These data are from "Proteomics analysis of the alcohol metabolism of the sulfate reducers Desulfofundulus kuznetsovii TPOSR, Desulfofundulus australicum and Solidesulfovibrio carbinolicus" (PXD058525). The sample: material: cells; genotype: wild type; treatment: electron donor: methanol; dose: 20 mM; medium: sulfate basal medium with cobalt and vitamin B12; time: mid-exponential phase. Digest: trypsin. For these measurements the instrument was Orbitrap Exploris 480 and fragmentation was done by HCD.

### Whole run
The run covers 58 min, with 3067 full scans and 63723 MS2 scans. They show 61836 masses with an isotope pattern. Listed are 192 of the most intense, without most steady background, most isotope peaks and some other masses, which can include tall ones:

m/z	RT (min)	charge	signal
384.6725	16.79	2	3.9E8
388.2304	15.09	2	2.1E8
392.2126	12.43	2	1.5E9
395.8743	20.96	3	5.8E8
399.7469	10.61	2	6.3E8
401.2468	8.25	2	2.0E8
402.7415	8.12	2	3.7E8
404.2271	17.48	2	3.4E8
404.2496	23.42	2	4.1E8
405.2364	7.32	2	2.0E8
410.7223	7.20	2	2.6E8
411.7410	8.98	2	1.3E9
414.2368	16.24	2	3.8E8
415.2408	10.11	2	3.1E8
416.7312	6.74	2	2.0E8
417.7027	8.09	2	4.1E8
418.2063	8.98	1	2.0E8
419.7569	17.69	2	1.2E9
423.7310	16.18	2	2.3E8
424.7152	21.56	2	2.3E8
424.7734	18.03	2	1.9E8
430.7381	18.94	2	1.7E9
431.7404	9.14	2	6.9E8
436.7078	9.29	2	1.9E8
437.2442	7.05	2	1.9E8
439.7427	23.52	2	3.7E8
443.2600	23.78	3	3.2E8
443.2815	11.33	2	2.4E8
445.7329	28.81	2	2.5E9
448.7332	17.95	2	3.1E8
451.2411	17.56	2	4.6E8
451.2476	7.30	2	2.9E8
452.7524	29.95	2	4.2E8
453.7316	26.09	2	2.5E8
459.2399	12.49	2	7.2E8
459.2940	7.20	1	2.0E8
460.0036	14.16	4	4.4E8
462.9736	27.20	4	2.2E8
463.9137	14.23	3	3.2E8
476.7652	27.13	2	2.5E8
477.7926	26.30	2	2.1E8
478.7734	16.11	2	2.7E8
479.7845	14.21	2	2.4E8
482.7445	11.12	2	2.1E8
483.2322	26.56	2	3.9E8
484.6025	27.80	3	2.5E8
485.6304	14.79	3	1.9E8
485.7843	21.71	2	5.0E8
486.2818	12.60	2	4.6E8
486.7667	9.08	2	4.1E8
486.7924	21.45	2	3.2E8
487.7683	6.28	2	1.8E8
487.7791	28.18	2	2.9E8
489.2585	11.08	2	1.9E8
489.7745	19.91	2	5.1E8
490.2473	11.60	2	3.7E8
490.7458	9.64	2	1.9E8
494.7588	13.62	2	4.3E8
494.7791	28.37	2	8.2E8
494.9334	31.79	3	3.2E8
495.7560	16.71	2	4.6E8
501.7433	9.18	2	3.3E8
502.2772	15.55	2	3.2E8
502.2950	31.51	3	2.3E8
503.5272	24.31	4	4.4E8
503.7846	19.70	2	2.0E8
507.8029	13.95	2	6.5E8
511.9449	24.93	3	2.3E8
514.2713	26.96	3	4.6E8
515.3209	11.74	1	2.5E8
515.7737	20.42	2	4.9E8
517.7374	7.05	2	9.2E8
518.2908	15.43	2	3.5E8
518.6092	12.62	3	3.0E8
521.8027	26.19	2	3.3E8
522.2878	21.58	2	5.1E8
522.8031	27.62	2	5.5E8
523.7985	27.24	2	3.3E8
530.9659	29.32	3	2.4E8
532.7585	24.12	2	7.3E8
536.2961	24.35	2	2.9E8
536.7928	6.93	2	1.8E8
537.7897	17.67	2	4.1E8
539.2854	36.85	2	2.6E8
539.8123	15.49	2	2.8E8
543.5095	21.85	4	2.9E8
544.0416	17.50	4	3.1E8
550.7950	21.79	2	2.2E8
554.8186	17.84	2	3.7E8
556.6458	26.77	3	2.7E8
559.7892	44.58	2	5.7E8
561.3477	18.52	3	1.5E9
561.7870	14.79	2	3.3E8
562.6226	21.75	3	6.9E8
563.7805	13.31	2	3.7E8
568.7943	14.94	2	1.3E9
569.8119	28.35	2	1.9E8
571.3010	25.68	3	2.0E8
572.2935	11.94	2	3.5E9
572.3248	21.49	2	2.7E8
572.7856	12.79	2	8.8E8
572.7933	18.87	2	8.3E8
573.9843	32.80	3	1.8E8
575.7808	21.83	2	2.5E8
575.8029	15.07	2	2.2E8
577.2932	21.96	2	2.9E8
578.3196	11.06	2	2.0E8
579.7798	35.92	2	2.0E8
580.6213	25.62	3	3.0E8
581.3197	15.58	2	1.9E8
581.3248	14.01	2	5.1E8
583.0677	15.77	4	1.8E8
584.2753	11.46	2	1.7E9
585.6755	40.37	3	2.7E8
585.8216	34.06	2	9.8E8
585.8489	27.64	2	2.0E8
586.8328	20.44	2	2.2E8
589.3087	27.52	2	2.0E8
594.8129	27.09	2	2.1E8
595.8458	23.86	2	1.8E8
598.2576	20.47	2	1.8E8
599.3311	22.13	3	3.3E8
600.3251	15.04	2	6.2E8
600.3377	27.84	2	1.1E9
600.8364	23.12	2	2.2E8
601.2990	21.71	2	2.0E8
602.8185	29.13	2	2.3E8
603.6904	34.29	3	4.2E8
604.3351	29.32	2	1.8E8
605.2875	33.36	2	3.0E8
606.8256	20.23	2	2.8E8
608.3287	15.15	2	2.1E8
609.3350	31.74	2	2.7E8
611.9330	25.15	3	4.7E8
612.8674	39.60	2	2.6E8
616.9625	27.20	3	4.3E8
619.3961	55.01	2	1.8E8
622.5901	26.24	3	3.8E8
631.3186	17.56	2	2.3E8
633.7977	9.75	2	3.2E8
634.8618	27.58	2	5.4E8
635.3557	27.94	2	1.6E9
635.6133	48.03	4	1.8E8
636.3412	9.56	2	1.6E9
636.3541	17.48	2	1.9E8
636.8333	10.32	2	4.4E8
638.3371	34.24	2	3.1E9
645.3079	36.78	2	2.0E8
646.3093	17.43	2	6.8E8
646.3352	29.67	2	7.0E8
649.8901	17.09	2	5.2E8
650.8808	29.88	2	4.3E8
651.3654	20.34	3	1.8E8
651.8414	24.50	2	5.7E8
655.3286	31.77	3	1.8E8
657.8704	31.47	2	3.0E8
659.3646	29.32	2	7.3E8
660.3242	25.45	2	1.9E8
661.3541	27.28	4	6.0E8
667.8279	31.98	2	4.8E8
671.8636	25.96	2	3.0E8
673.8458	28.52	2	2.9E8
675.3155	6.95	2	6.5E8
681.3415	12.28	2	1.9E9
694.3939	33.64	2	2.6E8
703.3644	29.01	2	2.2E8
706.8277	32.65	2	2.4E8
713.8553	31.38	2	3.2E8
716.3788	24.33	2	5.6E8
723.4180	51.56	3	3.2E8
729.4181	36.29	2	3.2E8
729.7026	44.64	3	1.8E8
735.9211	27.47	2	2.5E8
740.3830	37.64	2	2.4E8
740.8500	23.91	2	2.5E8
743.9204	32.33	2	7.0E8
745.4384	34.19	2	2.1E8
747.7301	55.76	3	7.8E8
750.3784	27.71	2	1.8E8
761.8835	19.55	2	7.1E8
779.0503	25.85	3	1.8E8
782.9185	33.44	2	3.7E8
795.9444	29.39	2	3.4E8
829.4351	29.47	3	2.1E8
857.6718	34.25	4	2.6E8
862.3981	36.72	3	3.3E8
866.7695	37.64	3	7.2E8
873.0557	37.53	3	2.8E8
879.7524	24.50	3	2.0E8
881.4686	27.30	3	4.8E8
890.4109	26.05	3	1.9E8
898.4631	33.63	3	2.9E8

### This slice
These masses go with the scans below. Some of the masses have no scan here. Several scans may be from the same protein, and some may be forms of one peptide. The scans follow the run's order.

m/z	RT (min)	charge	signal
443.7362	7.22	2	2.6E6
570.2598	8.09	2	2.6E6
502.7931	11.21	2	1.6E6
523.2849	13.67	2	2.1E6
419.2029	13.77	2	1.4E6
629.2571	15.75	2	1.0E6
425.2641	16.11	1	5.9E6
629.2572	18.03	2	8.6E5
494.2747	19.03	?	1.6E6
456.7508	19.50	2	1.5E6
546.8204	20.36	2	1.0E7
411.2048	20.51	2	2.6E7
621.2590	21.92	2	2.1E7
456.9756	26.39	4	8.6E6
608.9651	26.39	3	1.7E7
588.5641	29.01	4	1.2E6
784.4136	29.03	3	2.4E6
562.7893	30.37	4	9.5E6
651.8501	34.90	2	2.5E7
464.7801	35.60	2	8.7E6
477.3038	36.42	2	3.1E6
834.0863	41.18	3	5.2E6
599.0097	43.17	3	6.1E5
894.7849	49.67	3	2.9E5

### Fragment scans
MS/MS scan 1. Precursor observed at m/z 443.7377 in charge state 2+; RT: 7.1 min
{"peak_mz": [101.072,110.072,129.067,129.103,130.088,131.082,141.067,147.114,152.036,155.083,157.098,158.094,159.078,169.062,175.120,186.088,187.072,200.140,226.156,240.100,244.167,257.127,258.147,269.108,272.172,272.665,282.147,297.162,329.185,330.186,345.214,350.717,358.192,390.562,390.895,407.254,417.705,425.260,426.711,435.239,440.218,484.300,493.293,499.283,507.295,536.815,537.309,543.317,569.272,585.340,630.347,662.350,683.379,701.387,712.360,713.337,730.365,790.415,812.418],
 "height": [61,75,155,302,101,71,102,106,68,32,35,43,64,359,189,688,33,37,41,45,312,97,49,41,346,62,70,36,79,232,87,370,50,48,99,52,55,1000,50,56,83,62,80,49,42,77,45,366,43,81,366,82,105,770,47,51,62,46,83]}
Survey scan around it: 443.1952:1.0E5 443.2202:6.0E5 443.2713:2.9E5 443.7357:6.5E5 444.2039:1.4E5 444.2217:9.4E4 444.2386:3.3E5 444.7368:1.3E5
Proposed peptide: GQASPTTPK (almost certain)
From: 2-oxoacid ferredoxin oxidoreductase (C3Y92_08005, A0A4P6HJB0, Solidesulfovibrio carbinolicus)
Fragment matches: immonium Q (101.07) | y1-H2O+ (129.10) | y1-NH3+ (130.09) | internal AS-CO (131.08) | internal AS-H2O (141.07) | y1+ (147.11) | a2+ (158.09) | internal AS (159.08) | b2-NH3+ (169.06) | b2+ (186.09) | y2-H2O+ (226.16) | b3-NH3+ (240.10) | y2+ (244.17) | b3+ (257.13) | y3+ (345.21) | y5+ (543.32) | y6+ (630.35) | y7-H2O+ (683.38) | y7+ (701.39) | y8-NH3+ (812.42)

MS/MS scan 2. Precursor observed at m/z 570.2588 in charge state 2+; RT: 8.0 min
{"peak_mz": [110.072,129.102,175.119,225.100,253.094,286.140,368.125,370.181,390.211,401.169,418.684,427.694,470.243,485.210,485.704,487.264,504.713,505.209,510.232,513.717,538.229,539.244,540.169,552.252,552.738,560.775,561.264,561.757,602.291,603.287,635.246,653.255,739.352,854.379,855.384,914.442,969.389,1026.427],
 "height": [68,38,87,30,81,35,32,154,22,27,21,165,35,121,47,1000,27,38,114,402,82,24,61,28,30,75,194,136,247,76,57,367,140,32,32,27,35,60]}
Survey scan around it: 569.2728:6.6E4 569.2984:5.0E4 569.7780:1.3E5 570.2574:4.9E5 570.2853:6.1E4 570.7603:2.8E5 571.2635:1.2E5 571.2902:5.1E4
Proposed peptide: LGDDHDPTNR (almost certain)
From: 2-oxoacid ferredoxin oxidoreductase (C3Y92_08005, A0A4P6HJB0, Solidesulfovibrio carbinolicus)
Fragment matches: immonium H (110.07) | y1+ (175.12) | internal DH-CO (225.10) | internal DH (253.09) | b3+ (286.14) | y6++ (370.18) | y3+ (390.21) | b4+ (401.17) | y7-H2O++ (418.68) | y7++ (427.69) | y4-NH3+ (470.24) | y8++ (485.21) | y4+ (487.26) | y9-H2O++ (504.71) | y9-NH3++ (505.21) | a5+ (510.23) | y9++ (513.72) | b5+ (538.23) | y5+ (602.29) | b6-H2O+ (635.25) | b6+ (653.26) | y6+ (739.35) | y7+ (854.38) | y7+ iso1 (855.38) | y9+ (1026.43)

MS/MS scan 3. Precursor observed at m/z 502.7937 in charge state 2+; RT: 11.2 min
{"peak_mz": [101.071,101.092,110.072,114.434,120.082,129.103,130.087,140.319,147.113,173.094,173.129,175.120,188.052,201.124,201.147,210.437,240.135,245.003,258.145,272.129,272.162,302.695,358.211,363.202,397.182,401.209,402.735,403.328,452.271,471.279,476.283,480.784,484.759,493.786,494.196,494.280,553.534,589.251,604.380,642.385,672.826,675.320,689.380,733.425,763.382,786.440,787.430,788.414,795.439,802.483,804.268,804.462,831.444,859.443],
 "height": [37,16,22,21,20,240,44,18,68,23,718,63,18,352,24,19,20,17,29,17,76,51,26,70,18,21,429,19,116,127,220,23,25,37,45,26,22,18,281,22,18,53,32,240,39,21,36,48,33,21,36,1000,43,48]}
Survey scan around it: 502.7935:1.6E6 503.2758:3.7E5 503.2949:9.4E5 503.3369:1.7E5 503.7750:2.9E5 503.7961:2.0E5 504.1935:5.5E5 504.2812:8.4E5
Proposed peptide: TVAEKLTSR (almost certain)
From: DegT/DnrJ/EryC1/StrS family aminotransferase (C3Y92_20070, A0A4P6HR03, Solidesulfovibrio carbinolicus)
Fragment matches: a2+ (173.13) | y1+ (175.12) | b2+ (201.12) | internal EK-H2O (240.14) | internal EK (258.15) | b3+ (272.16) | y5++ (302.70) | y6-H2O++ (358.21) | y3+ (363.20) | b4+ (401.21) | y7++ (402.74) | y8++ (452.27) | y4+ (476.28) | p-H2O++ (493.79) | p-NH3++ (494.28) | y5+ (604.38) | b6+ (642.39) | y6+ (733.43) | y7-NH3+ (787.43) | y7+ (804.46)

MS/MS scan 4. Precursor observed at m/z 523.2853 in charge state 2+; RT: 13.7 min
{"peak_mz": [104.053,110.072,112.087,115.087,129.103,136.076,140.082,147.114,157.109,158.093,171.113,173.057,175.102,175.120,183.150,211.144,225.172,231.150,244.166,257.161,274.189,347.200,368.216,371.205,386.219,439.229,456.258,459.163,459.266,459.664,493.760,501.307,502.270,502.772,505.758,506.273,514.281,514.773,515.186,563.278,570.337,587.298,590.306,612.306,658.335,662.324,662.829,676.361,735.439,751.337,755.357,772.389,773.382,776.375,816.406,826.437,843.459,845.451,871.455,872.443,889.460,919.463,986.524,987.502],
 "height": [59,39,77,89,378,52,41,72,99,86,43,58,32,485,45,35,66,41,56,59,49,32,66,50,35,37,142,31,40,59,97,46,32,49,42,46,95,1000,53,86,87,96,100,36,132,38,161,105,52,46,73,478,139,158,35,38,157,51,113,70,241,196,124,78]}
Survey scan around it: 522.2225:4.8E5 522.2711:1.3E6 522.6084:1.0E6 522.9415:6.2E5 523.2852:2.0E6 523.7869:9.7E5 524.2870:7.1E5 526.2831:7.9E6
Proposed peptide: RLGEMANVR (almost certain)
From: DegT/DnrJ/EryC1/StrS family aminotransferase (C3Y92_20070, A0A4P6HR03, Solidesulfovibrio carbinolicus)
Fragment matches: immonium M (104.05) | immonium R-NH3 (112.09) | y1-H2O+ (157.11) | y1-NH3+ (158.09) | internal LG (171.11) | y1+ (175.12) | y2-NH3+ (257.16) | y2+ (274.19) | y3-NH3+ (371.21) | b4-NH3+ (439.23) | b4+ (456.26) | y4+ (459.27) | p-H2O++ (514.28) | p-NH3++ (514.77) | b5+ (587.30) | y5+ (590.31) | b6+ (658.34) | b7-NH3+ (755.36) | b7+ (772.39) | y7+ (776.38) | a8+ (843.46) | b8+ (871.46) | y8-NH3+ (872.44) | y8+ (889.46)

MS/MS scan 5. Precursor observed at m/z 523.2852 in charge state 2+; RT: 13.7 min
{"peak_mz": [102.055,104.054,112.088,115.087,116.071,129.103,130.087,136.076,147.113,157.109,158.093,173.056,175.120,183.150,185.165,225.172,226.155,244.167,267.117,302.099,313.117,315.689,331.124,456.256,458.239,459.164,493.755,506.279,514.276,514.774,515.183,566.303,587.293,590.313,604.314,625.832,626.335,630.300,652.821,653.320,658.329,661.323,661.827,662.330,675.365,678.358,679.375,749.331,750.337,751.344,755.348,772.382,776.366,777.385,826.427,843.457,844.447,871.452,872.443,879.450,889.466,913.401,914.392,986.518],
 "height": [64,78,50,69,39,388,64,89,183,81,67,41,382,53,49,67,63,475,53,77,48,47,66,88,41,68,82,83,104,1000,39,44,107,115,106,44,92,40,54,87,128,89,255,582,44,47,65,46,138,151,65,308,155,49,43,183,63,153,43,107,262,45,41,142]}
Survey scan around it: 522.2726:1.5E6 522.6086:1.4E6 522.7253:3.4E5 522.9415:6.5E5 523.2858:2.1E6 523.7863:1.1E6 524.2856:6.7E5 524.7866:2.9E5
Same precursor as scan 4 and at about the same time. Shared peaks include that scan's b5+, b6+, b7+, b8+, y1+, y5+, y7+ and y8+.
Proposed peptide: RLGEMANVR (almost certain)
From: DegT/DnrJ/EryC1/StrS family aminotransferase (C3Y92_20070, A0A4P6HR03, Solidesulfovibrio carbinolicus)
Fragment matches: immonium E (102.06) | immonium M (104.05) | immonium R-NH3 (112.09) | y1-H2O+ (157.11) | y1-NH3+ (158.09) | y1+ (175.12) | b4+ (456.26) | p-H2O++ (514.28) | p-NH3++ (514.77) | b5+ (587.29) | y5+ (590.31) | b6+ (658.33) | b7-NH3+ (755.35) | b7+ (772.38) | y7+ (776.37) | a8+ (843.46) | b8+ (871.45) | y8-NH3+ (872.44) | y8+ (889.47)

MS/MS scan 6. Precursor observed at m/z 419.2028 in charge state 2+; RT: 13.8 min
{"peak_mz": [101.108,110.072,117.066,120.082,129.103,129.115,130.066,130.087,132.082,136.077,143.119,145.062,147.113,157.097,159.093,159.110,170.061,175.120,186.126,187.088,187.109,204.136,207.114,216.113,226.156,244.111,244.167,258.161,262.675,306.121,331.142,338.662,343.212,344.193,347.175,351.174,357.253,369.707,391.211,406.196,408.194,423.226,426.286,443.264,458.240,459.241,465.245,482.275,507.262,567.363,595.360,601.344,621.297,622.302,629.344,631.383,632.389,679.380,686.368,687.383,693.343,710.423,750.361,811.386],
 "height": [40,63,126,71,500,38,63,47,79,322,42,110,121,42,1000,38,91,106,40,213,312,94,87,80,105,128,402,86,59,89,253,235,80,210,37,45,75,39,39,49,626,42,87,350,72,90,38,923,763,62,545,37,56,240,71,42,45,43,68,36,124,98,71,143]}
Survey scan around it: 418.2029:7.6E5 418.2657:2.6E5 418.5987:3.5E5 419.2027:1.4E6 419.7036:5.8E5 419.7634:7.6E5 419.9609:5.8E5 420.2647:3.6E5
Proposed peptide: SGWVGM(+15.99)GK (almost certain)
From: DegT/DnrJ/EryC1/StrS family aminotransferase (C3Y92_20070, A0A4P6HR03, Solidesulfovibrio carbinolicus)
Fragment matches: immonium K (101.11) | a2+ (117.07) | y1-H2O+ (129.10) | y1-NH3+ (130.09) | b2+ (145.06) | y1+ (147.11) | immonium W (159.09) | y2-H2O+ (186.13) | y2-NH3+ (187.11) | y2+ (204.14) | b3+ (331.14) | y6-NH3++ (338.66) | y4-CH4SO+ (344.19) | y6++ (347.18) | y3+ (351.17) | y4+ (408.19) | y5-CH4SO+ (443.26) | y5+ (507.26) | y6-CH4SO+ (629.34) | y7-CH4SO+ (686.37) | y6+ (693.34) | y7+ (750.36)

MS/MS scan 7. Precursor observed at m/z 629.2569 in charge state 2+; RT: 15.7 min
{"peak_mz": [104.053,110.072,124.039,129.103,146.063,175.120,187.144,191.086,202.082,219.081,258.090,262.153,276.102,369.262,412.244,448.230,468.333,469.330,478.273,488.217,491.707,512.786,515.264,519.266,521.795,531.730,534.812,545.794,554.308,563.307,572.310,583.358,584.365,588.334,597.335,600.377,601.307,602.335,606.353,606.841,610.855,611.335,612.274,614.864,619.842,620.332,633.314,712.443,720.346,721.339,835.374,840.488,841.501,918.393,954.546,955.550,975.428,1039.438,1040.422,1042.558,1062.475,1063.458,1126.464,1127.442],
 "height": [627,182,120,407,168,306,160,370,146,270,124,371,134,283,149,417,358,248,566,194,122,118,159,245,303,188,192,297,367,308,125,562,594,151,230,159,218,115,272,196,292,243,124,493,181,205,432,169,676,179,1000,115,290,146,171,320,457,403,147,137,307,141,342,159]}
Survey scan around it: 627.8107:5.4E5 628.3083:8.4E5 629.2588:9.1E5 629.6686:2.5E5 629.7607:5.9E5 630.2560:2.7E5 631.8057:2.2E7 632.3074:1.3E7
Proposed peptide: MSGM(+15.99)DSNAWSR (almost certain)
From: DegT/DnrJ/EryC1/StrS family aminotransferase (C3Y92_20070, A0A4P6HR03, Solidesulfovibrio carbinolicus)
Fragment matches: immonium M (104.05) | y1+ (175.12) | a2+ (191.09) | b2+ (219.08) | b3-H2O+ (258.09) | y2+ (262.15) | b3+ (276.10) | y3+ (448.23) | y8++ (491.71) | y4+ (519.27) | y5+ (633.31) | y6+ (720.35) | y7+ (835.37) | y9-CH4SO+ (975.43) | y9+ (1039.44) | y10+ (1126.46)

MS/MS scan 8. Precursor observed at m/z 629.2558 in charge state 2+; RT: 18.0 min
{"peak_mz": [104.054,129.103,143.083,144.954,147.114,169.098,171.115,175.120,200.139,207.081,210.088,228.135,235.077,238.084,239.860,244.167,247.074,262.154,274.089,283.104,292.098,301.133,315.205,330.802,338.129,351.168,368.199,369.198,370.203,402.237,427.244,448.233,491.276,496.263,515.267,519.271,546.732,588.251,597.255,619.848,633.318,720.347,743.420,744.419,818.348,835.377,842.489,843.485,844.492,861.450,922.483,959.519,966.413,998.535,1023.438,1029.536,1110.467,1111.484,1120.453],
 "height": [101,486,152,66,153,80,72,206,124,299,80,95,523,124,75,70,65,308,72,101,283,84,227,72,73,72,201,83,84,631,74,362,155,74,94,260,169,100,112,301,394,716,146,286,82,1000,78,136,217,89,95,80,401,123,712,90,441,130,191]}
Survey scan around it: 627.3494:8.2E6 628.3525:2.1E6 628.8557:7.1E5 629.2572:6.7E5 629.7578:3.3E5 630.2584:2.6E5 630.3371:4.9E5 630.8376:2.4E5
The same precursor as scan 7, but 2 min later. A modification may sit on another residue here, which would move the fragments between the two sites. Recurring here: that scan's y1+, y2+, y3+, y4+, y5+, y6+ and y7+.
Proposed peptide: M(+15.99)SGMDSNAWSR (almost certain)
From: DegT/DnrJ/EryC1/StrS family aminotransferase (C3Y92_20070, A0A4P6HR03, Solidesulfovibrio carbinolicus)
Fragment matches: immonium M (104.05) | y1+ (175.12) | a2+ (207.08) | b2+ (235.08) | internal MD (247.07) | y2+ (262.15) | b3-H2O+ (274.09) | b3+ (292.10) | y3+ (448.23) | y4+ (519.27) | y10-H2O++ (546.73) | p-CH4SO++ (597.26) | y5+ (633.32) | y6+ (720.35) | y7-NH3+ (818.35) | y7+ (835.38) | y8+ (966.41) | y9+ (1023.44) | y10+ (1110.47)

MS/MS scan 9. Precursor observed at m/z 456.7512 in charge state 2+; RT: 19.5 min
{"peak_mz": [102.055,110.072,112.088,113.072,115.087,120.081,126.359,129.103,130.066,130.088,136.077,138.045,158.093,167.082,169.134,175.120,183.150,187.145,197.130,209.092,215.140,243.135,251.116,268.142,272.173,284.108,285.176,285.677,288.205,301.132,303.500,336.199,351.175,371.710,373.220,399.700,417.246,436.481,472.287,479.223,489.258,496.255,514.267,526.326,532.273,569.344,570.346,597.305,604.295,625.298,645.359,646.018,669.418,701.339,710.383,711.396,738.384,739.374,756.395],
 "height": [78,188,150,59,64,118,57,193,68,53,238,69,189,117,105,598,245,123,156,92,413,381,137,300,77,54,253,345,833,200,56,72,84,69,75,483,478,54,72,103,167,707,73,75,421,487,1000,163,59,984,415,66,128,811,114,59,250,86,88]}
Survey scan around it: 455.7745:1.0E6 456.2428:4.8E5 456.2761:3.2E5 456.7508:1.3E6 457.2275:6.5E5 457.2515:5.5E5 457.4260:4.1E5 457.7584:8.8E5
Proposed peptide: (-17.03)-QRIDELR (almost certain)
From: DegT/DnrJ/EryC1/StrS family aminotransferase (C3Y92_20070, A0A4P6HR03, Solidesulfovibrio carbinolicus)
Fragment matches: immonium E (102.06) | immonium R-NH3 (112.09) | y1-NH3+ (158.09) | y1+ (175.12) | internal EL-CO (215.14) | internal EL (243.14) | b2-NH3+ (251.12) | b2+ (268.14) | y2+ (288.21) | y3+ (417.25) | b4-NH3+ (479.22) | b4+ (496.26) | y4-H2O+ (514.27) | y4+ (532.27) | a5+ (597.31) | b5+ (625.30) | y5+ (645.36) | a6+ (710.38) | b6+ (738.38)

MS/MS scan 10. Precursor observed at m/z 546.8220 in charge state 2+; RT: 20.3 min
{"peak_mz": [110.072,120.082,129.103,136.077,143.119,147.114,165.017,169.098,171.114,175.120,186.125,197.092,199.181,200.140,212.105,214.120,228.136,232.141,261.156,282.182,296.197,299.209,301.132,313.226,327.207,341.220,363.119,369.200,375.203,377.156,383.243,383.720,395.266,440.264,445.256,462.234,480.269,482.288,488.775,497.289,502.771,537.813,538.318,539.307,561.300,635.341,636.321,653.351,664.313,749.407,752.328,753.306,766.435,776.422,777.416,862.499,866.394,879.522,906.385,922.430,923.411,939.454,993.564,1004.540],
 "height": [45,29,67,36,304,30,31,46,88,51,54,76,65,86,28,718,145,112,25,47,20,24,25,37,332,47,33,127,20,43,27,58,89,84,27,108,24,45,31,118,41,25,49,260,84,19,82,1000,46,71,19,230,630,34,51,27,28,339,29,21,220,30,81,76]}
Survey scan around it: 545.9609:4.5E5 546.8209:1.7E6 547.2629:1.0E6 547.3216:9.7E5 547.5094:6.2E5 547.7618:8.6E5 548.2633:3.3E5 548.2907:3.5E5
Proposed peptide: VNLINGLHGR (almost certain)
From: 2-oxoacid ferredoxin oxidoreductase (C3Y92_08005, A0A4P6HJB0, Solidesulfovibrio carbinolicus)
Fragment matches: immonium H (110.07) | internal GL-CO (143.12) | internal GL (171.11) | y1+ (175.12) | a2+ (186.13) | b2-NH3+ (197.09) | internal NL-CO (200.14) | b2+ (214.12) | internal NL (228.14) | y2+ (232.14) | a3+ (299.21) | b3+ (327.21) | internal NLI (341.22) | y3+ (369.20) | y7++ (383.72) | y8++ (440.26) | y4+ (482.29) | y9-NH3++ (488.78) | y9++ (497.29) | p-H2O++ (537.81) | y5+ (539.31) | y6-NH3+ (636.32) | y6+ (653.35) | y7-NH3+ (749.41) | y7+ (766.44) | y8-NH3+ (862.50) | y8+ (879.52) | y9+ (993.56)

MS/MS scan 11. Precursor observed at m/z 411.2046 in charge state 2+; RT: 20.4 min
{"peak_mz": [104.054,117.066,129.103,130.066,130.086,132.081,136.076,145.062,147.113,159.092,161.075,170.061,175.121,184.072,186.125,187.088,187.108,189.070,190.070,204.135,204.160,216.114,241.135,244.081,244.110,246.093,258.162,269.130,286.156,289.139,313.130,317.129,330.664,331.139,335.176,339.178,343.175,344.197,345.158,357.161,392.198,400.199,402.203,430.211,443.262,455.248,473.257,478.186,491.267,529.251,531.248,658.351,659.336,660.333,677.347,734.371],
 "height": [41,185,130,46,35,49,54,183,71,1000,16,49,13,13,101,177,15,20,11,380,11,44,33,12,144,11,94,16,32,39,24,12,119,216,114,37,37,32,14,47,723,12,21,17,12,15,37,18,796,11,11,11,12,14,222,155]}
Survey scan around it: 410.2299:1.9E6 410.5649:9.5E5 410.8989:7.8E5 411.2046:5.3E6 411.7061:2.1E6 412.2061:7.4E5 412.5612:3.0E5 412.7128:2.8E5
Compared with scan 6, this peptide measures about 16.00 Da lighter. Shared peaks include scan 6's b2+, b3+, y1+ and y2+. Moved by the same mass, divided by the ion's charge: that scan's y3+ to 335.18, y4+ to 392.20, y5+ to 491.27, y6+ to 677.35, y6++ to 339.18.
Proposed peptide: SGWVGMGK (almost certain)
From: DegT/DnrJ/EryC1/StrS family aminotransferase (C3Y92_20070, A0A4P6HR03, Solidesulfovibrio carbinolicus)
Fragment matches: immonium M (104.05) | a2+ (117.07) | y1-H2O+ (129.10) | y1-NH3+ (130.09) | b2+ (145.06) | y1+ (147.11) | immonium W (159.09) | internal GM-CO (161.08) | y2-H2O+ (186.13) | y2-NH3+ (187.11) | internal GM (189.07) | y2+ (204.14) | internal GW-CO (216.11) | internal GW (244.11) | internal GMG (246.09) | internal WV-CO (258.16) | internal WV (286.16) | b3-H2O+ (313.13) | y6-NH3++ (330.66) | b3+ (331.14) | y3+ (335.18) | y6++ (339.18) | internal GWV (343.18) | y4+ (392.20) | internal GWVG (400.20) | p-H2O++ (402.20) | b4+ (430.21) | y5+ (491.27) | y6+ (677.35) | y7+ (734.37)

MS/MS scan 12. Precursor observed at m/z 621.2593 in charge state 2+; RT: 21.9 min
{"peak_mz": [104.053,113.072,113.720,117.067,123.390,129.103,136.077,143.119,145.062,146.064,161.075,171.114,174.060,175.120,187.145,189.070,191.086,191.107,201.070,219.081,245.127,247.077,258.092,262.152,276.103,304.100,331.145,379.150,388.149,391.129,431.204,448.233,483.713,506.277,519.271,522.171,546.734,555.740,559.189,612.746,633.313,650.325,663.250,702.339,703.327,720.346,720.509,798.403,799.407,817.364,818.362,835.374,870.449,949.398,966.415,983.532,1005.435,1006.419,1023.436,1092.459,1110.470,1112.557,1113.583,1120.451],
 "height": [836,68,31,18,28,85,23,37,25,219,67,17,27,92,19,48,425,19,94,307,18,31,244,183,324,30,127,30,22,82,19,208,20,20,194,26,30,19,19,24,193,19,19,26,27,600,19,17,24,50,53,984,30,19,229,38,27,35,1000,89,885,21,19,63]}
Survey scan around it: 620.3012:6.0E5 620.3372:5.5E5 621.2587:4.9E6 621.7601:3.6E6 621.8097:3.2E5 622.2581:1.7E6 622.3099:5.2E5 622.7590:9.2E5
Against scan 8, the neutral mass is about 15.99 Da lighter. Shared peaks include that scan's y3+, y4+, y5+, y6+, y7+, y8+, y9+ and y10+. Shifted by that mass: that scan's b2+ to 219.08, b3+ to 276.10.
Proposed peptide: MSGMDSNAWSR (almost certain)
From: DegT/DnrJ/EryC1/StrS family aminotransferase (C3Y92_20070, A0A4P6HR03, Solidesulfovibrio carbinolicus)
Fragment matches: immonium M (104.05) | internal SG-CO (117.07) | internal SG (145.06) | internal GM-CO (161.08) | y1+ (175.12) | internal GM (189.07) | a2+ (191.09) | b2-H2O+ (201.07) | b2+ (219.08) | y2-NH3+ (245.13) | internal MD (247.08) | b3-H2O+ (258.09) | y2+ (262.15) | b3+ (276.10) | internal GMD (304.10) | internal DSNA (388.15) | internal SGMD (391.13) | y3-NH3+ (431.20) | y3+ (448.23) | y8++ (483.71) | y4+ (519.27) | b5+ (522.17) | y10-H2O++ (546.73) | y10++ (555.74) | p-NH3++ (612.75) | y5+ (633.31) | y6-H2O+ (702.34) | y6-NH3+ (703.33) | y6+ (720.35) | y7-H2O+ (817.36) | y7+ (835.37) | y8+ (966.42) | y9-H2O+ (1005.44) | y9-NH3+ (1006.42) | y9+ (1023.44) | y10-H2O+ (1092.46) | y10+ (1110.47)

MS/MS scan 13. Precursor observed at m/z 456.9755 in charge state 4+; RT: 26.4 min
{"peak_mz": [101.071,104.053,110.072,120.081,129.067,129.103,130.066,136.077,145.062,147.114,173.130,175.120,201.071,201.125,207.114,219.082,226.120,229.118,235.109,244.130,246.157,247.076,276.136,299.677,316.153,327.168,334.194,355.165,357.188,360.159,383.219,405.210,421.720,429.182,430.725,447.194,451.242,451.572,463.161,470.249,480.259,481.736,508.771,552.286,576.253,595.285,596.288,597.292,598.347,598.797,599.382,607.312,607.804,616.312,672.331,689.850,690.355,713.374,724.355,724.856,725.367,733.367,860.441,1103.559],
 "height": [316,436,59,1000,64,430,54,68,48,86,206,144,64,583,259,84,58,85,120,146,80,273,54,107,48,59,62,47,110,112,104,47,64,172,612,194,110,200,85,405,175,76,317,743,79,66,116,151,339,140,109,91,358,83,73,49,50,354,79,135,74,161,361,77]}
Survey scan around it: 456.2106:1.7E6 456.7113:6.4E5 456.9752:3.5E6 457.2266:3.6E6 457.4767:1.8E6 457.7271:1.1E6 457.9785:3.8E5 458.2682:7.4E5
Proposed peptide: MDISFQSGVFDKSHAR (almost certain)
From: DegT/DnrJ/EryC1/StrS family aminotransferase (C3Y92_20070, A0A4P6HR03, Solidesulfovibrio carbinolicus)
Fragment matches: immonium Q (101.07) | immonium M (104.05) | immonium H (110.07) | immonium F (120.08) | internal SG (145.06) | internal IS-CO (173.13) | y1+ (175.12) | internal IS (201.13) | internal SF-CO (207.11) | a2+ (219.08) | internal DI (229.12) | internal SF (235.11) | internal DK (244.13) | y2+ (246.16) | b2+ (247.08) | internal FQ (276.14) | y5++ (299.68) | internal DIS (316.15) | y6++ (357.19) | b3+ (360.16) | y3+ (383.22) | y7-H2O++ (421.72) | b4-H2O+ (429.18) | y7++ (430.73) | b4+ (447.19) | y4+ (470.25) | y8++ (480.26) | y9++ (508.77) | y10++ (552.29) | b5-H2O+ (576.25) | y5+ (598.35) | y11-H2O++ (607.31) | y11-NH3++ (607.80) | y11++ (616.31) | y12++ (689.85) | y12++ iso1 (690.36) | y6+ (713.37) | y13-H2O++ (724.36) | y13-NH3++ (724.86) | y13++ (733.37) | y7+ (860.44) | y10+ (1103.56)

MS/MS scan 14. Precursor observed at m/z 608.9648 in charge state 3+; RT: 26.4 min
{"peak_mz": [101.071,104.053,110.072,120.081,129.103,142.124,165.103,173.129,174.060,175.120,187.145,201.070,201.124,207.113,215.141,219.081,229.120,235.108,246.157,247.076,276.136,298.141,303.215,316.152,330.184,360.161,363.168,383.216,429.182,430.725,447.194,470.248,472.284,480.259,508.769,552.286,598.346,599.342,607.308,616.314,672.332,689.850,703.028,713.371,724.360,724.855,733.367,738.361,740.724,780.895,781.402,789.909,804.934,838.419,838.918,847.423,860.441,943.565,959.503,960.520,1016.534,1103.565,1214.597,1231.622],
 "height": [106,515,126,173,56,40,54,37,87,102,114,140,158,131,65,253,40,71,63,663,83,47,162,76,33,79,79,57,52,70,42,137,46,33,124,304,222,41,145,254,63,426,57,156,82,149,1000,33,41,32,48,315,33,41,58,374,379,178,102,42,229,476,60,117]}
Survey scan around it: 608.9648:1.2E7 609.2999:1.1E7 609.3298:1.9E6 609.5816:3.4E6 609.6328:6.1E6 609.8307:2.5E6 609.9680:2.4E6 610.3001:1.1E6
Same neutral mass as scan 13, at another charge and at about the same time. The peaks in common include that scan's y7++, y8++, y9++, y10+, y10++, y11++, y12++ and y13++.
Proposed peptide: MDISFQSGVFDKSHAR (almost certain)
From: DegT/DnrJ/EryC1/StrS family aminotransferase (C3Y92_20070, A0A4P6HR03, Solidesulfovibrio carbinolicus)
Fragment matches: immonium Q (101.07) | immonium M (104.05) | immonium H (110.07) | immonium F (120.08) | internal IS-CO (173.13) | y1+ (175.12) | internal IS (201.12) | internal SF-CO (207.11) | a2+ (219.08) | internal DI (229.12) | internal SF (235.11) | y2+ (246.16) | b2+ (247.08) | internal FQ (276.14) | internal DIS-H2O (298.14) | internal DIS (316.15) | b3+ (360.16) | internal SFQ (363.17) | y3+ (383.22) | b4-H2O+ (429.18) | y7++ (430.73) | b4+ (447.19) | y4+ (470.25) | y8++ (480.26) | y9++ (508.77) | y10++ (552.29) | y5+ (598.35) | y11-H2O++ (607.31) | y11++ (616.31) | y12++ (689.85) | y6+ (713.37) | y13-H2O++ (724.36) | y13-NH3++ (724.86) | y13++ (733.37) | y14-H2O++ (780.90) | y14-NH3++ (781.40) | y14++ (789.91) | y15-H2O++ (838.42) | y15-H2O++ iso1 (838.92) | y15++ (847.42) | y7+ (860.44) | y8+ (959.50) | y9+ (1016.53) | y10+ (1103.57) | y11-NH3+ (1214.60) | y11+ (1231.62)

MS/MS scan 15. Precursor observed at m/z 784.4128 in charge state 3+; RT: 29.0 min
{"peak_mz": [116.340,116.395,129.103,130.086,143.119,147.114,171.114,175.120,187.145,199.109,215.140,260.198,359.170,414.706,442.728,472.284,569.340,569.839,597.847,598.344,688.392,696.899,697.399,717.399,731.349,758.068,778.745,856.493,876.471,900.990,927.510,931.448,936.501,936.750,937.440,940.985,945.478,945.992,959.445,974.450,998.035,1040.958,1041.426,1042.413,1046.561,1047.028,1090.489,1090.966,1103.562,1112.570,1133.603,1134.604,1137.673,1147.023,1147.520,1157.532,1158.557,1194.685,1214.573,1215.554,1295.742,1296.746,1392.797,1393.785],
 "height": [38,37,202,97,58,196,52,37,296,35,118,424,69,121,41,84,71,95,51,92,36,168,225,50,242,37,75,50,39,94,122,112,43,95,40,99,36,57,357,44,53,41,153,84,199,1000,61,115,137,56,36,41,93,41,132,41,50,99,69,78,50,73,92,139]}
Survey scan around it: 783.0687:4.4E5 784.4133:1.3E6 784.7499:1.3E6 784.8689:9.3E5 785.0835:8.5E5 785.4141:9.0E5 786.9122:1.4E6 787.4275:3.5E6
Proposed peptide: SDRPAFGPMPTGPLAVREPDLK (almost certain)
From: 2-oxoacid ferredoxin oxidoreductase (C3Y92_08005, A0A4P6HJB0, Solidesulfovibrio carbinolicus)
Fragment matches: y1-H2O+ (129.10) | y1-NH3+ (130.09) | y1+ (147.11) | y2+ (260.20) | b3+ (359.17) | b8++ (414.71) | y4+ (472.28) | y10++ (569.34) | y10++ iso1 (569.84) | y11++ (597.85) | y13-NH3++ (688.39) | y13++ (696.90) | y13++ iso1 (697.40) | b7+ (731.35) | p-NH3+++ (778.75) | y7+ (856.49) | a9+ (931.45) | b9+ (959.45) | y10+ (1137.67) | b11+ (1157.53) | y11+ (1194.69) | b12+ (1214.57) | y12+ (1295.74) | y12+ iso1 (1296.75) | y13+ (1392.80)

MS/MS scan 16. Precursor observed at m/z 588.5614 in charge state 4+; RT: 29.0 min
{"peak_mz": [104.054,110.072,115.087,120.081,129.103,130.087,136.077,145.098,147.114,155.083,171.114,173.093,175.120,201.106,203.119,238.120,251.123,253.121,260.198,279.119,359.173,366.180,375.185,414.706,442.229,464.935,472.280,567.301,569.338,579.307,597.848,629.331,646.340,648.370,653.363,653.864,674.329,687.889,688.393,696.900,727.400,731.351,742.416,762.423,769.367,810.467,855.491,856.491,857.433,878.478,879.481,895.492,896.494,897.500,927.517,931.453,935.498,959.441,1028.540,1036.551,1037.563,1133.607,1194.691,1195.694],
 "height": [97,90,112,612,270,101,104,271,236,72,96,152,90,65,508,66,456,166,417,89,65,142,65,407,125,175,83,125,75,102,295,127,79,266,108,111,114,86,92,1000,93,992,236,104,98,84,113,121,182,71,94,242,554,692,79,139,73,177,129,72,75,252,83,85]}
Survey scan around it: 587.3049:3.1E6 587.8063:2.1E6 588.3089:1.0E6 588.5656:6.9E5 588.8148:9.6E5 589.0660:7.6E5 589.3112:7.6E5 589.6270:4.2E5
The same neutral mass as scan 15, at another charge and at about the same time. Recurring here: scan 15's y1+, y2+, y4+, y7+, y10++, y11+, y11++ and y13++.
Proposed peptide: SDRPAFGPMPTGPLAVREPDLK (almost certain)
From: 2-oxoacid ferredoxin oxidoreductase (C3Y92_08005, A0A4P6HJB0, Solidesulfovibrio carbinolicus)
Fragment matches: immonium M (104.05) | immonium F (120.08) | y1-H2O+ (129.10) | y1-NH3+ (130.09) | y1+ (147.11) | internal GP (155.08) | internal AV (171.11) | y2+ (260.20) | b3+ (359.17) | b7++ (366.18) | b8++ (414.71) | y13+++ (464.94) | y4+ (472.28) | y10++ (569.34) | y11++ (597.85) | y12++ (648.37) | b6+ (674.33) | y13-H2O++ (687.89) | y13-NH3++ (688.39) | y13++ (696.90) | b7+ (731.35) | y14++ (762.42) | y7+ (856.49) | a9+ (931.45) | b9+ (959.44) | y11+ (1194.69) | y11+ iso1 (1195.69)

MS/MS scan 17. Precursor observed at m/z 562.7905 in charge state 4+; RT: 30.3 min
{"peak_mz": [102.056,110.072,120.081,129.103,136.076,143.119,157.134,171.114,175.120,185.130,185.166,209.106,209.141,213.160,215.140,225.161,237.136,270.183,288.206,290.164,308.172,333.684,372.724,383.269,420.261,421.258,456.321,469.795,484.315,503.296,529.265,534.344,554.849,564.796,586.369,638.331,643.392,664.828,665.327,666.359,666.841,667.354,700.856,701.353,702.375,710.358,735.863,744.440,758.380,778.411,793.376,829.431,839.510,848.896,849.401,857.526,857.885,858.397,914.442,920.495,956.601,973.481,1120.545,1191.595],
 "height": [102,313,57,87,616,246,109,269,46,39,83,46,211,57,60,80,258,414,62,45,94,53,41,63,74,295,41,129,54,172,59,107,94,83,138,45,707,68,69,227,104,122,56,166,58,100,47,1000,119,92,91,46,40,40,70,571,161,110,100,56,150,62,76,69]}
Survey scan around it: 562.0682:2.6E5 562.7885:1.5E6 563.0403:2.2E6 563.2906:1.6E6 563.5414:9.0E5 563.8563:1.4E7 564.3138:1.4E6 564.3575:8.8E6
Proposed peptide: HVAIIEDAAHAFGSYYNNKK (almost certain)
From: DegT/DnrJ/EryC1/StrS family aminotransferase (C3Y92_20070, A0A4P6HR03, Solidesulfovibrio carbinolicus)
Fragment matches: immonium E (102.06) | immonium H (110.07) | immonium F (120.08) | y1-H2O+ (129.10) | immonium Y (136.08) | internal VA-CO (143.12) | internal AI-CO (157.13) | internal VA (171.11) | internal AI (185.13) | internal AH (209.11) | a2+ (209.14) | b2+ (237.14) | b3-H2O+ (290.16) | b3+ (308.17) | y5++ (333.68) | b4+ (421.26) | y4+ (503.30) | b5+ (534.34) | b11++ (564.80) | b12++ (638.33) | y11++ (664.83) | y11++ iso1 (665.33) | y5+ (666.36) | b13++ (666.84) | b19+++ (701.35) | b14++ (710.36) | y13++ (735.86) | b7+ (778.41) | y14++ (793.38) | y6+ (829.43) | y15-H2O++ (848.90) | y15-H2O++ iso1 (849.40) | y16++ (914.44) | b9+ (920.50) | y8+ (973.48) | y9+ (1120.55) | y10+ (1191.60)

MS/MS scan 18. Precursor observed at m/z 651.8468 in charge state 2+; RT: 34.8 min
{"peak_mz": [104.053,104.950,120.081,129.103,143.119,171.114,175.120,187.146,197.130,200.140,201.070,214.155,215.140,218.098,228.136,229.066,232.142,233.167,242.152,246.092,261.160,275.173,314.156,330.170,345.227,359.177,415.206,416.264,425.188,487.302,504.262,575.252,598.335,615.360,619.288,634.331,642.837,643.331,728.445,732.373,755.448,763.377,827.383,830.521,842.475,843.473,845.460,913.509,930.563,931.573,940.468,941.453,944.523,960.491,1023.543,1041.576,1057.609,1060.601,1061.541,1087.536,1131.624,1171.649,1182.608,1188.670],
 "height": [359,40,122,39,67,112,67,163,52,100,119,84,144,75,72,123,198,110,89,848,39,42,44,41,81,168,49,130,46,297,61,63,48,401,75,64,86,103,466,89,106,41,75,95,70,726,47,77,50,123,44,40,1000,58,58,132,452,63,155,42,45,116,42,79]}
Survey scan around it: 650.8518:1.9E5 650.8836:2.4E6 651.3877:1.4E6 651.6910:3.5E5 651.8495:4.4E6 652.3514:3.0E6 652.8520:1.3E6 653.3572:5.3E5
Proposed peptide: MNLTDLQAAIGR (almost certain)
From: DegT/DnrJ/EryC1/StrS family aminotransferase (C3Y92_20070, A0A4P6HR03, Solidesulfovibrio carbinolicus)
Fragment matches: immonium M (104.05) | y1+ (175.12) | internal LT-CO (187.15) | internal LT-H2O (197.13) | internal NL-CO (200.14) | internal LT (215.14) | a2+ (218.10) | internal NL (228.14) | b2-NH3+ (229.07) | y2+ (232.14) | b2+ (246.09) | internal LTD (330.17) | y3+ (345.23) | b3+ (359.18) | y4+ (416.26) | y5+ (487.30) | b5+ (575.25) | y6-NH3+ (598.34) | y6+ (615.36) | p-NH3++ (643.33) | y7+ (728.45) | y8+ (843.47) | b9-H2O+ (940.47) | b9-NH3+ (941.45) | y9+ (944.52) | y10+ (1057.61) | y11+ (1171.65)
Further peaks fit a co-eluting peptide: IGAETGASILLGAK [z=2] - b2+ (171.11) | b3+ (242.15) | y3+ (275.17) | b10+ (913.51) | y10+ (930.56)

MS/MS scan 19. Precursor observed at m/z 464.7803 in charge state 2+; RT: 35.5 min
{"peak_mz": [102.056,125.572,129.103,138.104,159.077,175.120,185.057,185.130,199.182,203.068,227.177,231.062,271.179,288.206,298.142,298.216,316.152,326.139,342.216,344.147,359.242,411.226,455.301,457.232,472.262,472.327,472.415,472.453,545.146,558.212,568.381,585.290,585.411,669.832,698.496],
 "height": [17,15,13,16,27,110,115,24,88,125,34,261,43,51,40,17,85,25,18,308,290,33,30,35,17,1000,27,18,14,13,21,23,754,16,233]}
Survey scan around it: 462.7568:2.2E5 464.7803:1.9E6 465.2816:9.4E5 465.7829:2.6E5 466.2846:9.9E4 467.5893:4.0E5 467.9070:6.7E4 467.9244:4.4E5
Proposed peptide: DDLLLALR (almost certain)
From: DegT/DnrJ/EryC1/StrS family aminotransferase (C3Y92_20070, A0A4P6HR03, Solidesulfovibrio carbinolicus)
Fragment matches: y1+ (175.12) | internal LA (185.13) | internal LL-CO (199.18) | a2+ (203.07) | internal LL (227.18) | b2+ (231.06) | y2-NH3+ (271.18) | y2+ (288.21) | internal LLA (298.22) | a3+ (316.15) | b3-H2O+ (326.14) | y3-NH3+ (342.22) | b3+ (344.15) | y3+ (359.24) | y4-NH3+ (455.30) | b4+ (457.23) | y4+ (472.33) | y5-NH3+ (568.38) | y5+ (585.41) | y6+ (698.50)

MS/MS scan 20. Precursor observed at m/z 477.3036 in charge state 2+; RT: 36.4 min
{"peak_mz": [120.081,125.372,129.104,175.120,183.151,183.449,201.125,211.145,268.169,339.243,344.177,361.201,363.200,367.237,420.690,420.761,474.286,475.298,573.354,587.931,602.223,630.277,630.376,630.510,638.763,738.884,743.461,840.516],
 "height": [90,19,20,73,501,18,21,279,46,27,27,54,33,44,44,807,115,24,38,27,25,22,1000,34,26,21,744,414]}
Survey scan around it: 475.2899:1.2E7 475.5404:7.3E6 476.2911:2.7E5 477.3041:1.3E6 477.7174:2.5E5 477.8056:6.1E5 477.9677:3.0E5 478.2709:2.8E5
Proposed peptide: IPLGVLWR (almost certain)
From: 2-oxoacid ferredoxin oxidoreductase (C3Y92_08005, A0A4P6HJB0, Solidesulfovibrio carbinolicus)
Fragment matches: y1+ (175.12) | a2+ (183.15) | b2+ (211.15) | internal PLG (268.17) | y2-NH3+ (344.18) | y2+ (361.20) | internal PLGV (367.24) | y7++ (420.76) | y3+ (474.29) | y4+ (573.35) | y5+ (630.38) | y6+ (743.46) | y7+ (840.52)

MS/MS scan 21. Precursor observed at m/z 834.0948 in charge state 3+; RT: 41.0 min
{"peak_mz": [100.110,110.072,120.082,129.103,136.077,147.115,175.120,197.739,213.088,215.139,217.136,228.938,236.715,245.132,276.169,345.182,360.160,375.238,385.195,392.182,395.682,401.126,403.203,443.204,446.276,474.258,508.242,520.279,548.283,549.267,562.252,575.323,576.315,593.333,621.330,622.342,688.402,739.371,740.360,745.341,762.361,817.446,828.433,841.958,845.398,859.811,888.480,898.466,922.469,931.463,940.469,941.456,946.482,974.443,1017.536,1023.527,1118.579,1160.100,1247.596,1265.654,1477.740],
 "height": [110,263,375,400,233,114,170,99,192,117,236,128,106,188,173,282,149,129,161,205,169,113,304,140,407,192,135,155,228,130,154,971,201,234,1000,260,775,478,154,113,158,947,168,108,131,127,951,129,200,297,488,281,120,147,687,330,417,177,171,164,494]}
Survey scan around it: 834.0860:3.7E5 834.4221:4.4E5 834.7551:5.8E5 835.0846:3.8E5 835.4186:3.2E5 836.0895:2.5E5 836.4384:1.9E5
Proposed peptide: TKDYIPFGTPDFTEAEIEAVTR (highly likely)
From: DegT/DnrJ/EryC1/StrS family aminotransferase (C3Y92_20070, A0A4P6HR03, Solidesulfovibrio carbinolicus)
Fragment matches: immonium F (120.08) | immonium Y (136.08) | y1+ (175.12) | internal PD (213.09) | internal PF-CO (217.14) | internal PF (245.13) | y2+ (276.17) | b3+ (345.18) | internal PDF (360.16) | y3+ (375.24) | internal DYI (392.18) | internal PFGT (403.20) | y4+ (446.28) | b4+ (508.24) | internal KDYI (520.28) | y5+ (575.32) | a5+ (593.33) | b5+ (621.33) | y6+ (688.40) | y13++ (739.37) | y7+ (817.45) | y8+ (888.48) | b8+ (922.47) | y17-H2O++ (931.46) | y17++ (940.47) | y9+ (1017.54) | b9+ (1023.53) | y10+ (1118.58) | y11+ (1265.65) | y13+ (1477.74)

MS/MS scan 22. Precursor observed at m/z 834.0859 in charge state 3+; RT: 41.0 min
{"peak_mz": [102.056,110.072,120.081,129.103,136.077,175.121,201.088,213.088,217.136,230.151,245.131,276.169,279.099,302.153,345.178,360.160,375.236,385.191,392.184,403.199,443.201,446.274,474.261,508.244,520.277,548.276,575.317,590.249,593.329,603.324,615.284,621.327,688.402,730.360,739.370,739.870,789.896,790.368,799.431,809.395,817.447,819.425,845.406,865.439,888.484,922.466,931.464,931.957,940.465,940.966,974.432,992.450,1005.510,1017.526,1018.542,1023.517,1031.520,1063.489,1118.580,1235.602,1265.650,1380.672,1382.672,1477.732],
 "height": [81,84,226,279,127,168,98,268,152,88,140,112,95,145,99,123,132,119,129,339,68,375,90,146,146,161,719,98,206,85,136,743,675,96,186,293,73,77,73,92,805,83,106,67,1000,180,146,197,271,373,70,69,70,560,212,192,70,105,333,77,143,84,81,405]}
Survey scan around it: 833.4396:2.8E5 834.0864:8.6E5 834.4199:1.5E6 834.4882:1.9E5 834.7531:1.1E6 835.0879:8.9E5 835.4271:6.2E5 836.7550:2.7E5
The same precursor as scan 21 and at about the same time. Shared peaks include that scan's y7+, y8+, y9+, y10+, y11+, y13+, y13++ and y17++.
Proposed peptide: TKDYIPFGTPDFTEAEIEAVTR (almost certain)
From: DegT/DnrJ/EryC1/StrS family aminotransferase (C3Y92_20070, A0A4P6HR03, Solidesulfovibrio carbinolicus)
Fragment matches: immonium E (102.06) | immonium F (120.08) | immonium Y (136.08) | y1+ (175.12) | internal EA (201.09) | internal PD (213.09) | internal PF-CO (217.14) | b2+ (230.15) | internal PF (245.13) | y2+ (276.17) | internal DY (279.10) | internal PFG (302.15) | b3+ (345.18) | internal PDF (360.16) | y3+ (375.24) | internal DYI (392.18) | internal PFGT (403.20) | y4+ (446.27) | b4+ (508.24) | internal KDYI (520.28) | y5+ (575.32) | internal PDFTE (590.25) | a5+ (593.33) | b5-H2O+ (603.32) | internal PFGTPD (615.28) | b5+ (621.33) | y6+ (688.40) | y13-H2O++ (730.36) | y13++ (739.37) | y13++ iso1 (739.87) | y14++ (789.90) | y7-H2O+ (799.43) | y15-H2O++ (809.40) | y7+ (817.45) | b7+ (865.44) | y8+ (888.48) | b8+ (922.47) | y17-H2O++ (931.46) | y17-NH3++ (931.96) | y17++ (940.47) | y17++ iso1 (940.97) | b9-H2O+ (1005.51) | y9+ (1017.53) | b9+ (1023.52) | y10+ (1118.58) | b11+ (1235.60) | y11+ (1265.65) | y12+ (1380.67) | b12+ (1382.67) | y13+ (1477.73)

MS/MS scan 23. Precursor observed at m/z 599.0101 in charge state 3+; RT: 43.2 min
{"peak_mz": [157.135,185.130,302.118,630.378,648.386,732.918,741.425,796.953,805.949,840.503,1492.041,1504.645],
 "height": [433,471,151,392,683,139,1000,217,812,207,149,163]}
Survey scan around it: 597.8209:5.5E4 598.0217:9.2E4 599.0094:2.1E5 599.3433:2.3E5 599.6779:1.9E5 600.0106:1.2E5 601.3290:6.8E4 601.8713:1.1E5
Proposed peptide: ALEWGERIPLGVLWR (highly likely)
From: 2-oxoacid ferredoxin oxidoreductase (C3Y92_08005, A0A4P6HJB0, Solidesulfovibrio carbinolicus)
Fragment matches: a2+ (157.14) | b2+ (185.13) | y5+ (630.38) | y11++ (648.39) | y12-NH3++ (732.92) | y12++ (741.43) | y13-H2O++ (796.95) | y13++ (805.95) | y7+ (840.50)

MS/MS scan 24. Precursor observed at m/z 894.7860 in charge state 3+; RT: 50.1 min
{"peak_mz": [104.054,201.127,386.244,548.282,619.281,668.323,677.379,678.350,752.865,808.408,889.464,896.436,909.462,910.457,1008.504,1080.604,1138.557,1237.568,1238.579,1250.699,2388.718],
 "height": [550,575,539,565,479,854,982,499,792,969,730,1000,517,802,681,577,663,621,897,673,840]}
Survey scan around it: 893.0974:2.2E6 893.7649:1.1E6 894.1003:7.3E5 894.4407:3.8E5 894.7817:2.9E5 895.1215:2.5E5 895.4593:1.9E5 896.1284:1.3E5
Proposed peptide: TQPHGAPSEAFNPVAVAVTMGAGFVAR (about even)
From: 2-oxoacid ferredoxin oxidoreductase (C3Y92_08005, A0A4P6HJB0, Solidesulfovibrio carbinolicus), if the peptide is right
Fragment matches: immonium M (104.05) | b12++ (619.28) | y7+ (677.38) | b15++ (752.87) | y8+ (808.41) | y18++ (889.46) | y9+ (909.46) | b12+ (1237.57) | b12+ iso1 (1238.58)

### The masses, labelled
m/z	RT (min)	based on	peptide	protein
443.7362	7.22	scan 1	GQASPTTPK	2-oxoacid ferredoxin oxidoreductase (A0A4P6HJB0)
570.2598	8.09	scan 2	LGDDHDPTNR	2-oxoacid ferredoxin oxidoreductase (A0A4P6HJB0)
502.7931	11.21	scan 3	TVAEKLTSR	DegT/DnrJ/EryC1/StrS family aminotransferase (A0A4P6HR03)
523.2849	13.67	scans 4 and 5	RLGEMANVR	DegT/DnrJ/EryC1/StrS family aminotransferase (A0A4P6HR03)
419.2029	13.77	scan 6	SGWVGM(+15.99)GK	DegT/DnrJ/EryC1/StrS family aminotransferase (A0A4P6HR03)
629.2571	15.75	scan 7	MSGM(+15.99)DSNAWSR	DegT/DnrJ/EryC1/StrS family aminotransferase (A0A4P6HR03)
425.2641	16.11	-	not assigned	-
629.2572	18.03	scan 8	M(+15.99)SGMDSNAWSR	DegT/DnrJ/EryC1/StrS family aminotransferase (A0A4P6HR03)
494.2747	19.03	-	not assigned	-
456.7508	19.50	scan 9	(-17.03)-QRIDELR	DegT/DnrJ/EryC1/StrS family aminotransferase (A0A4P6HR03)
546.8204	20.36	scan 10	VNLINGLHGR	2-oxoacid ferredoxin oxidoreductase (A0A4P6HJB0)
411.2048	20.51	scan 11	SGWVGMGK	DegT/DnrJ/EryC1/StrS family aminotransferase (A0A4P6HR03)
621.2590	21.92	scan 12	MSGMDSNAWSR	DegT/DnrJ/EryC1/StrS family aminotransferase (A0A4P6HR03)
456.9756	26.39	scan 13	MDISFQSGVFDKSHAR	DegT/DnrJ/EryC1/StrS family aminotransferase (A0A4P6HR03)
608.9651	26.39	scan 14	MDISFQSGVFDKSHAR	DegT/DnrJ/EryC1/StrS family aminotransferase (A0A4P6HR03)
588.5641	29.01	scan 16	SDRPAFGPMPTGPLAVREPDLK	2-oxoacid ferredoxin oxidoreductase (A0A4P6HJB0)
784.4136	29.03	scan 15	SDRPAFGPMPTGPLAVREPDLK	2-oxoacid ferredoxin oxidoreductase (A0A4P6HJB0)
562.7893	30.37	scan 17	HVAIIEDAAHAFGSYYNNKK	DegT/DnrJ/EryC1/StrS family aminotransferase (A0A4P6HR03)
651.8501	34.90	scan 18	MNLTDLQAAIGR	DegT/DnrJ/EryC1/StrS family aminotransferase (A0A4P6HR03)
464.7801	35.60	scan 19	DDLLLALR	DegT/DnrJ/EryC1/StrS family aminotransferase (A0A4P6HR03)
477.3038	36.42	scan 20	IPLGVLWR	2-oxoacid ferredoxin oxidoreductase (A0A4P6HJB0)
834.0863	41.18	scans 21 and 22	TKDYIPFGTPDFTEAEIEAVTR	DegT/DnrJ/EryC1/StrS family aminotransferase (A0A4P6HR03)
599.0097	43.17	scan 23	ALEWGERIPLGVLWR	2-oxoacid ferredoxin oxidoreductase (A0A4P6HJB0)
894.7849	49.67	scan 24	TQPHGAPSEAFNPVAVAVTMGAGFVAR (uncertain)	2-oxoacid ferredoxin oxidoreductase (A0A4P6HJB0), if the peptide is right

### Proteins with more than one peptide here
- Scans 1, 2, 10, 15, 16, 20 and 23: 6 peptides of 2-oxoacid ferredoxin oxidoreductase (C3Y92_08005, A0A4P6HJB0, Solidesulfovibrio carbinolicus). These scans cover residues 59-68, 127-135, 217-226 and 233-269 of its 279 residues. Scan 24 may belong here too.
- Scans 3, 4, 5, 6, 7, 8, 9, 11, 12, 13, 14, 17, 18, 19, 21 and 22: 10 peptides of DegT/DnrJ/EryC1/StrS family aminotransferase (C3Y92_20070, A0A4P6HR03, Solidesulfovibrio carbinolicus). These scans cover residues 14-35, 39-46, 126-134, 160-179, 222-232, 251-262, 267-275, 284-306 and 323-330 of its 395 residues.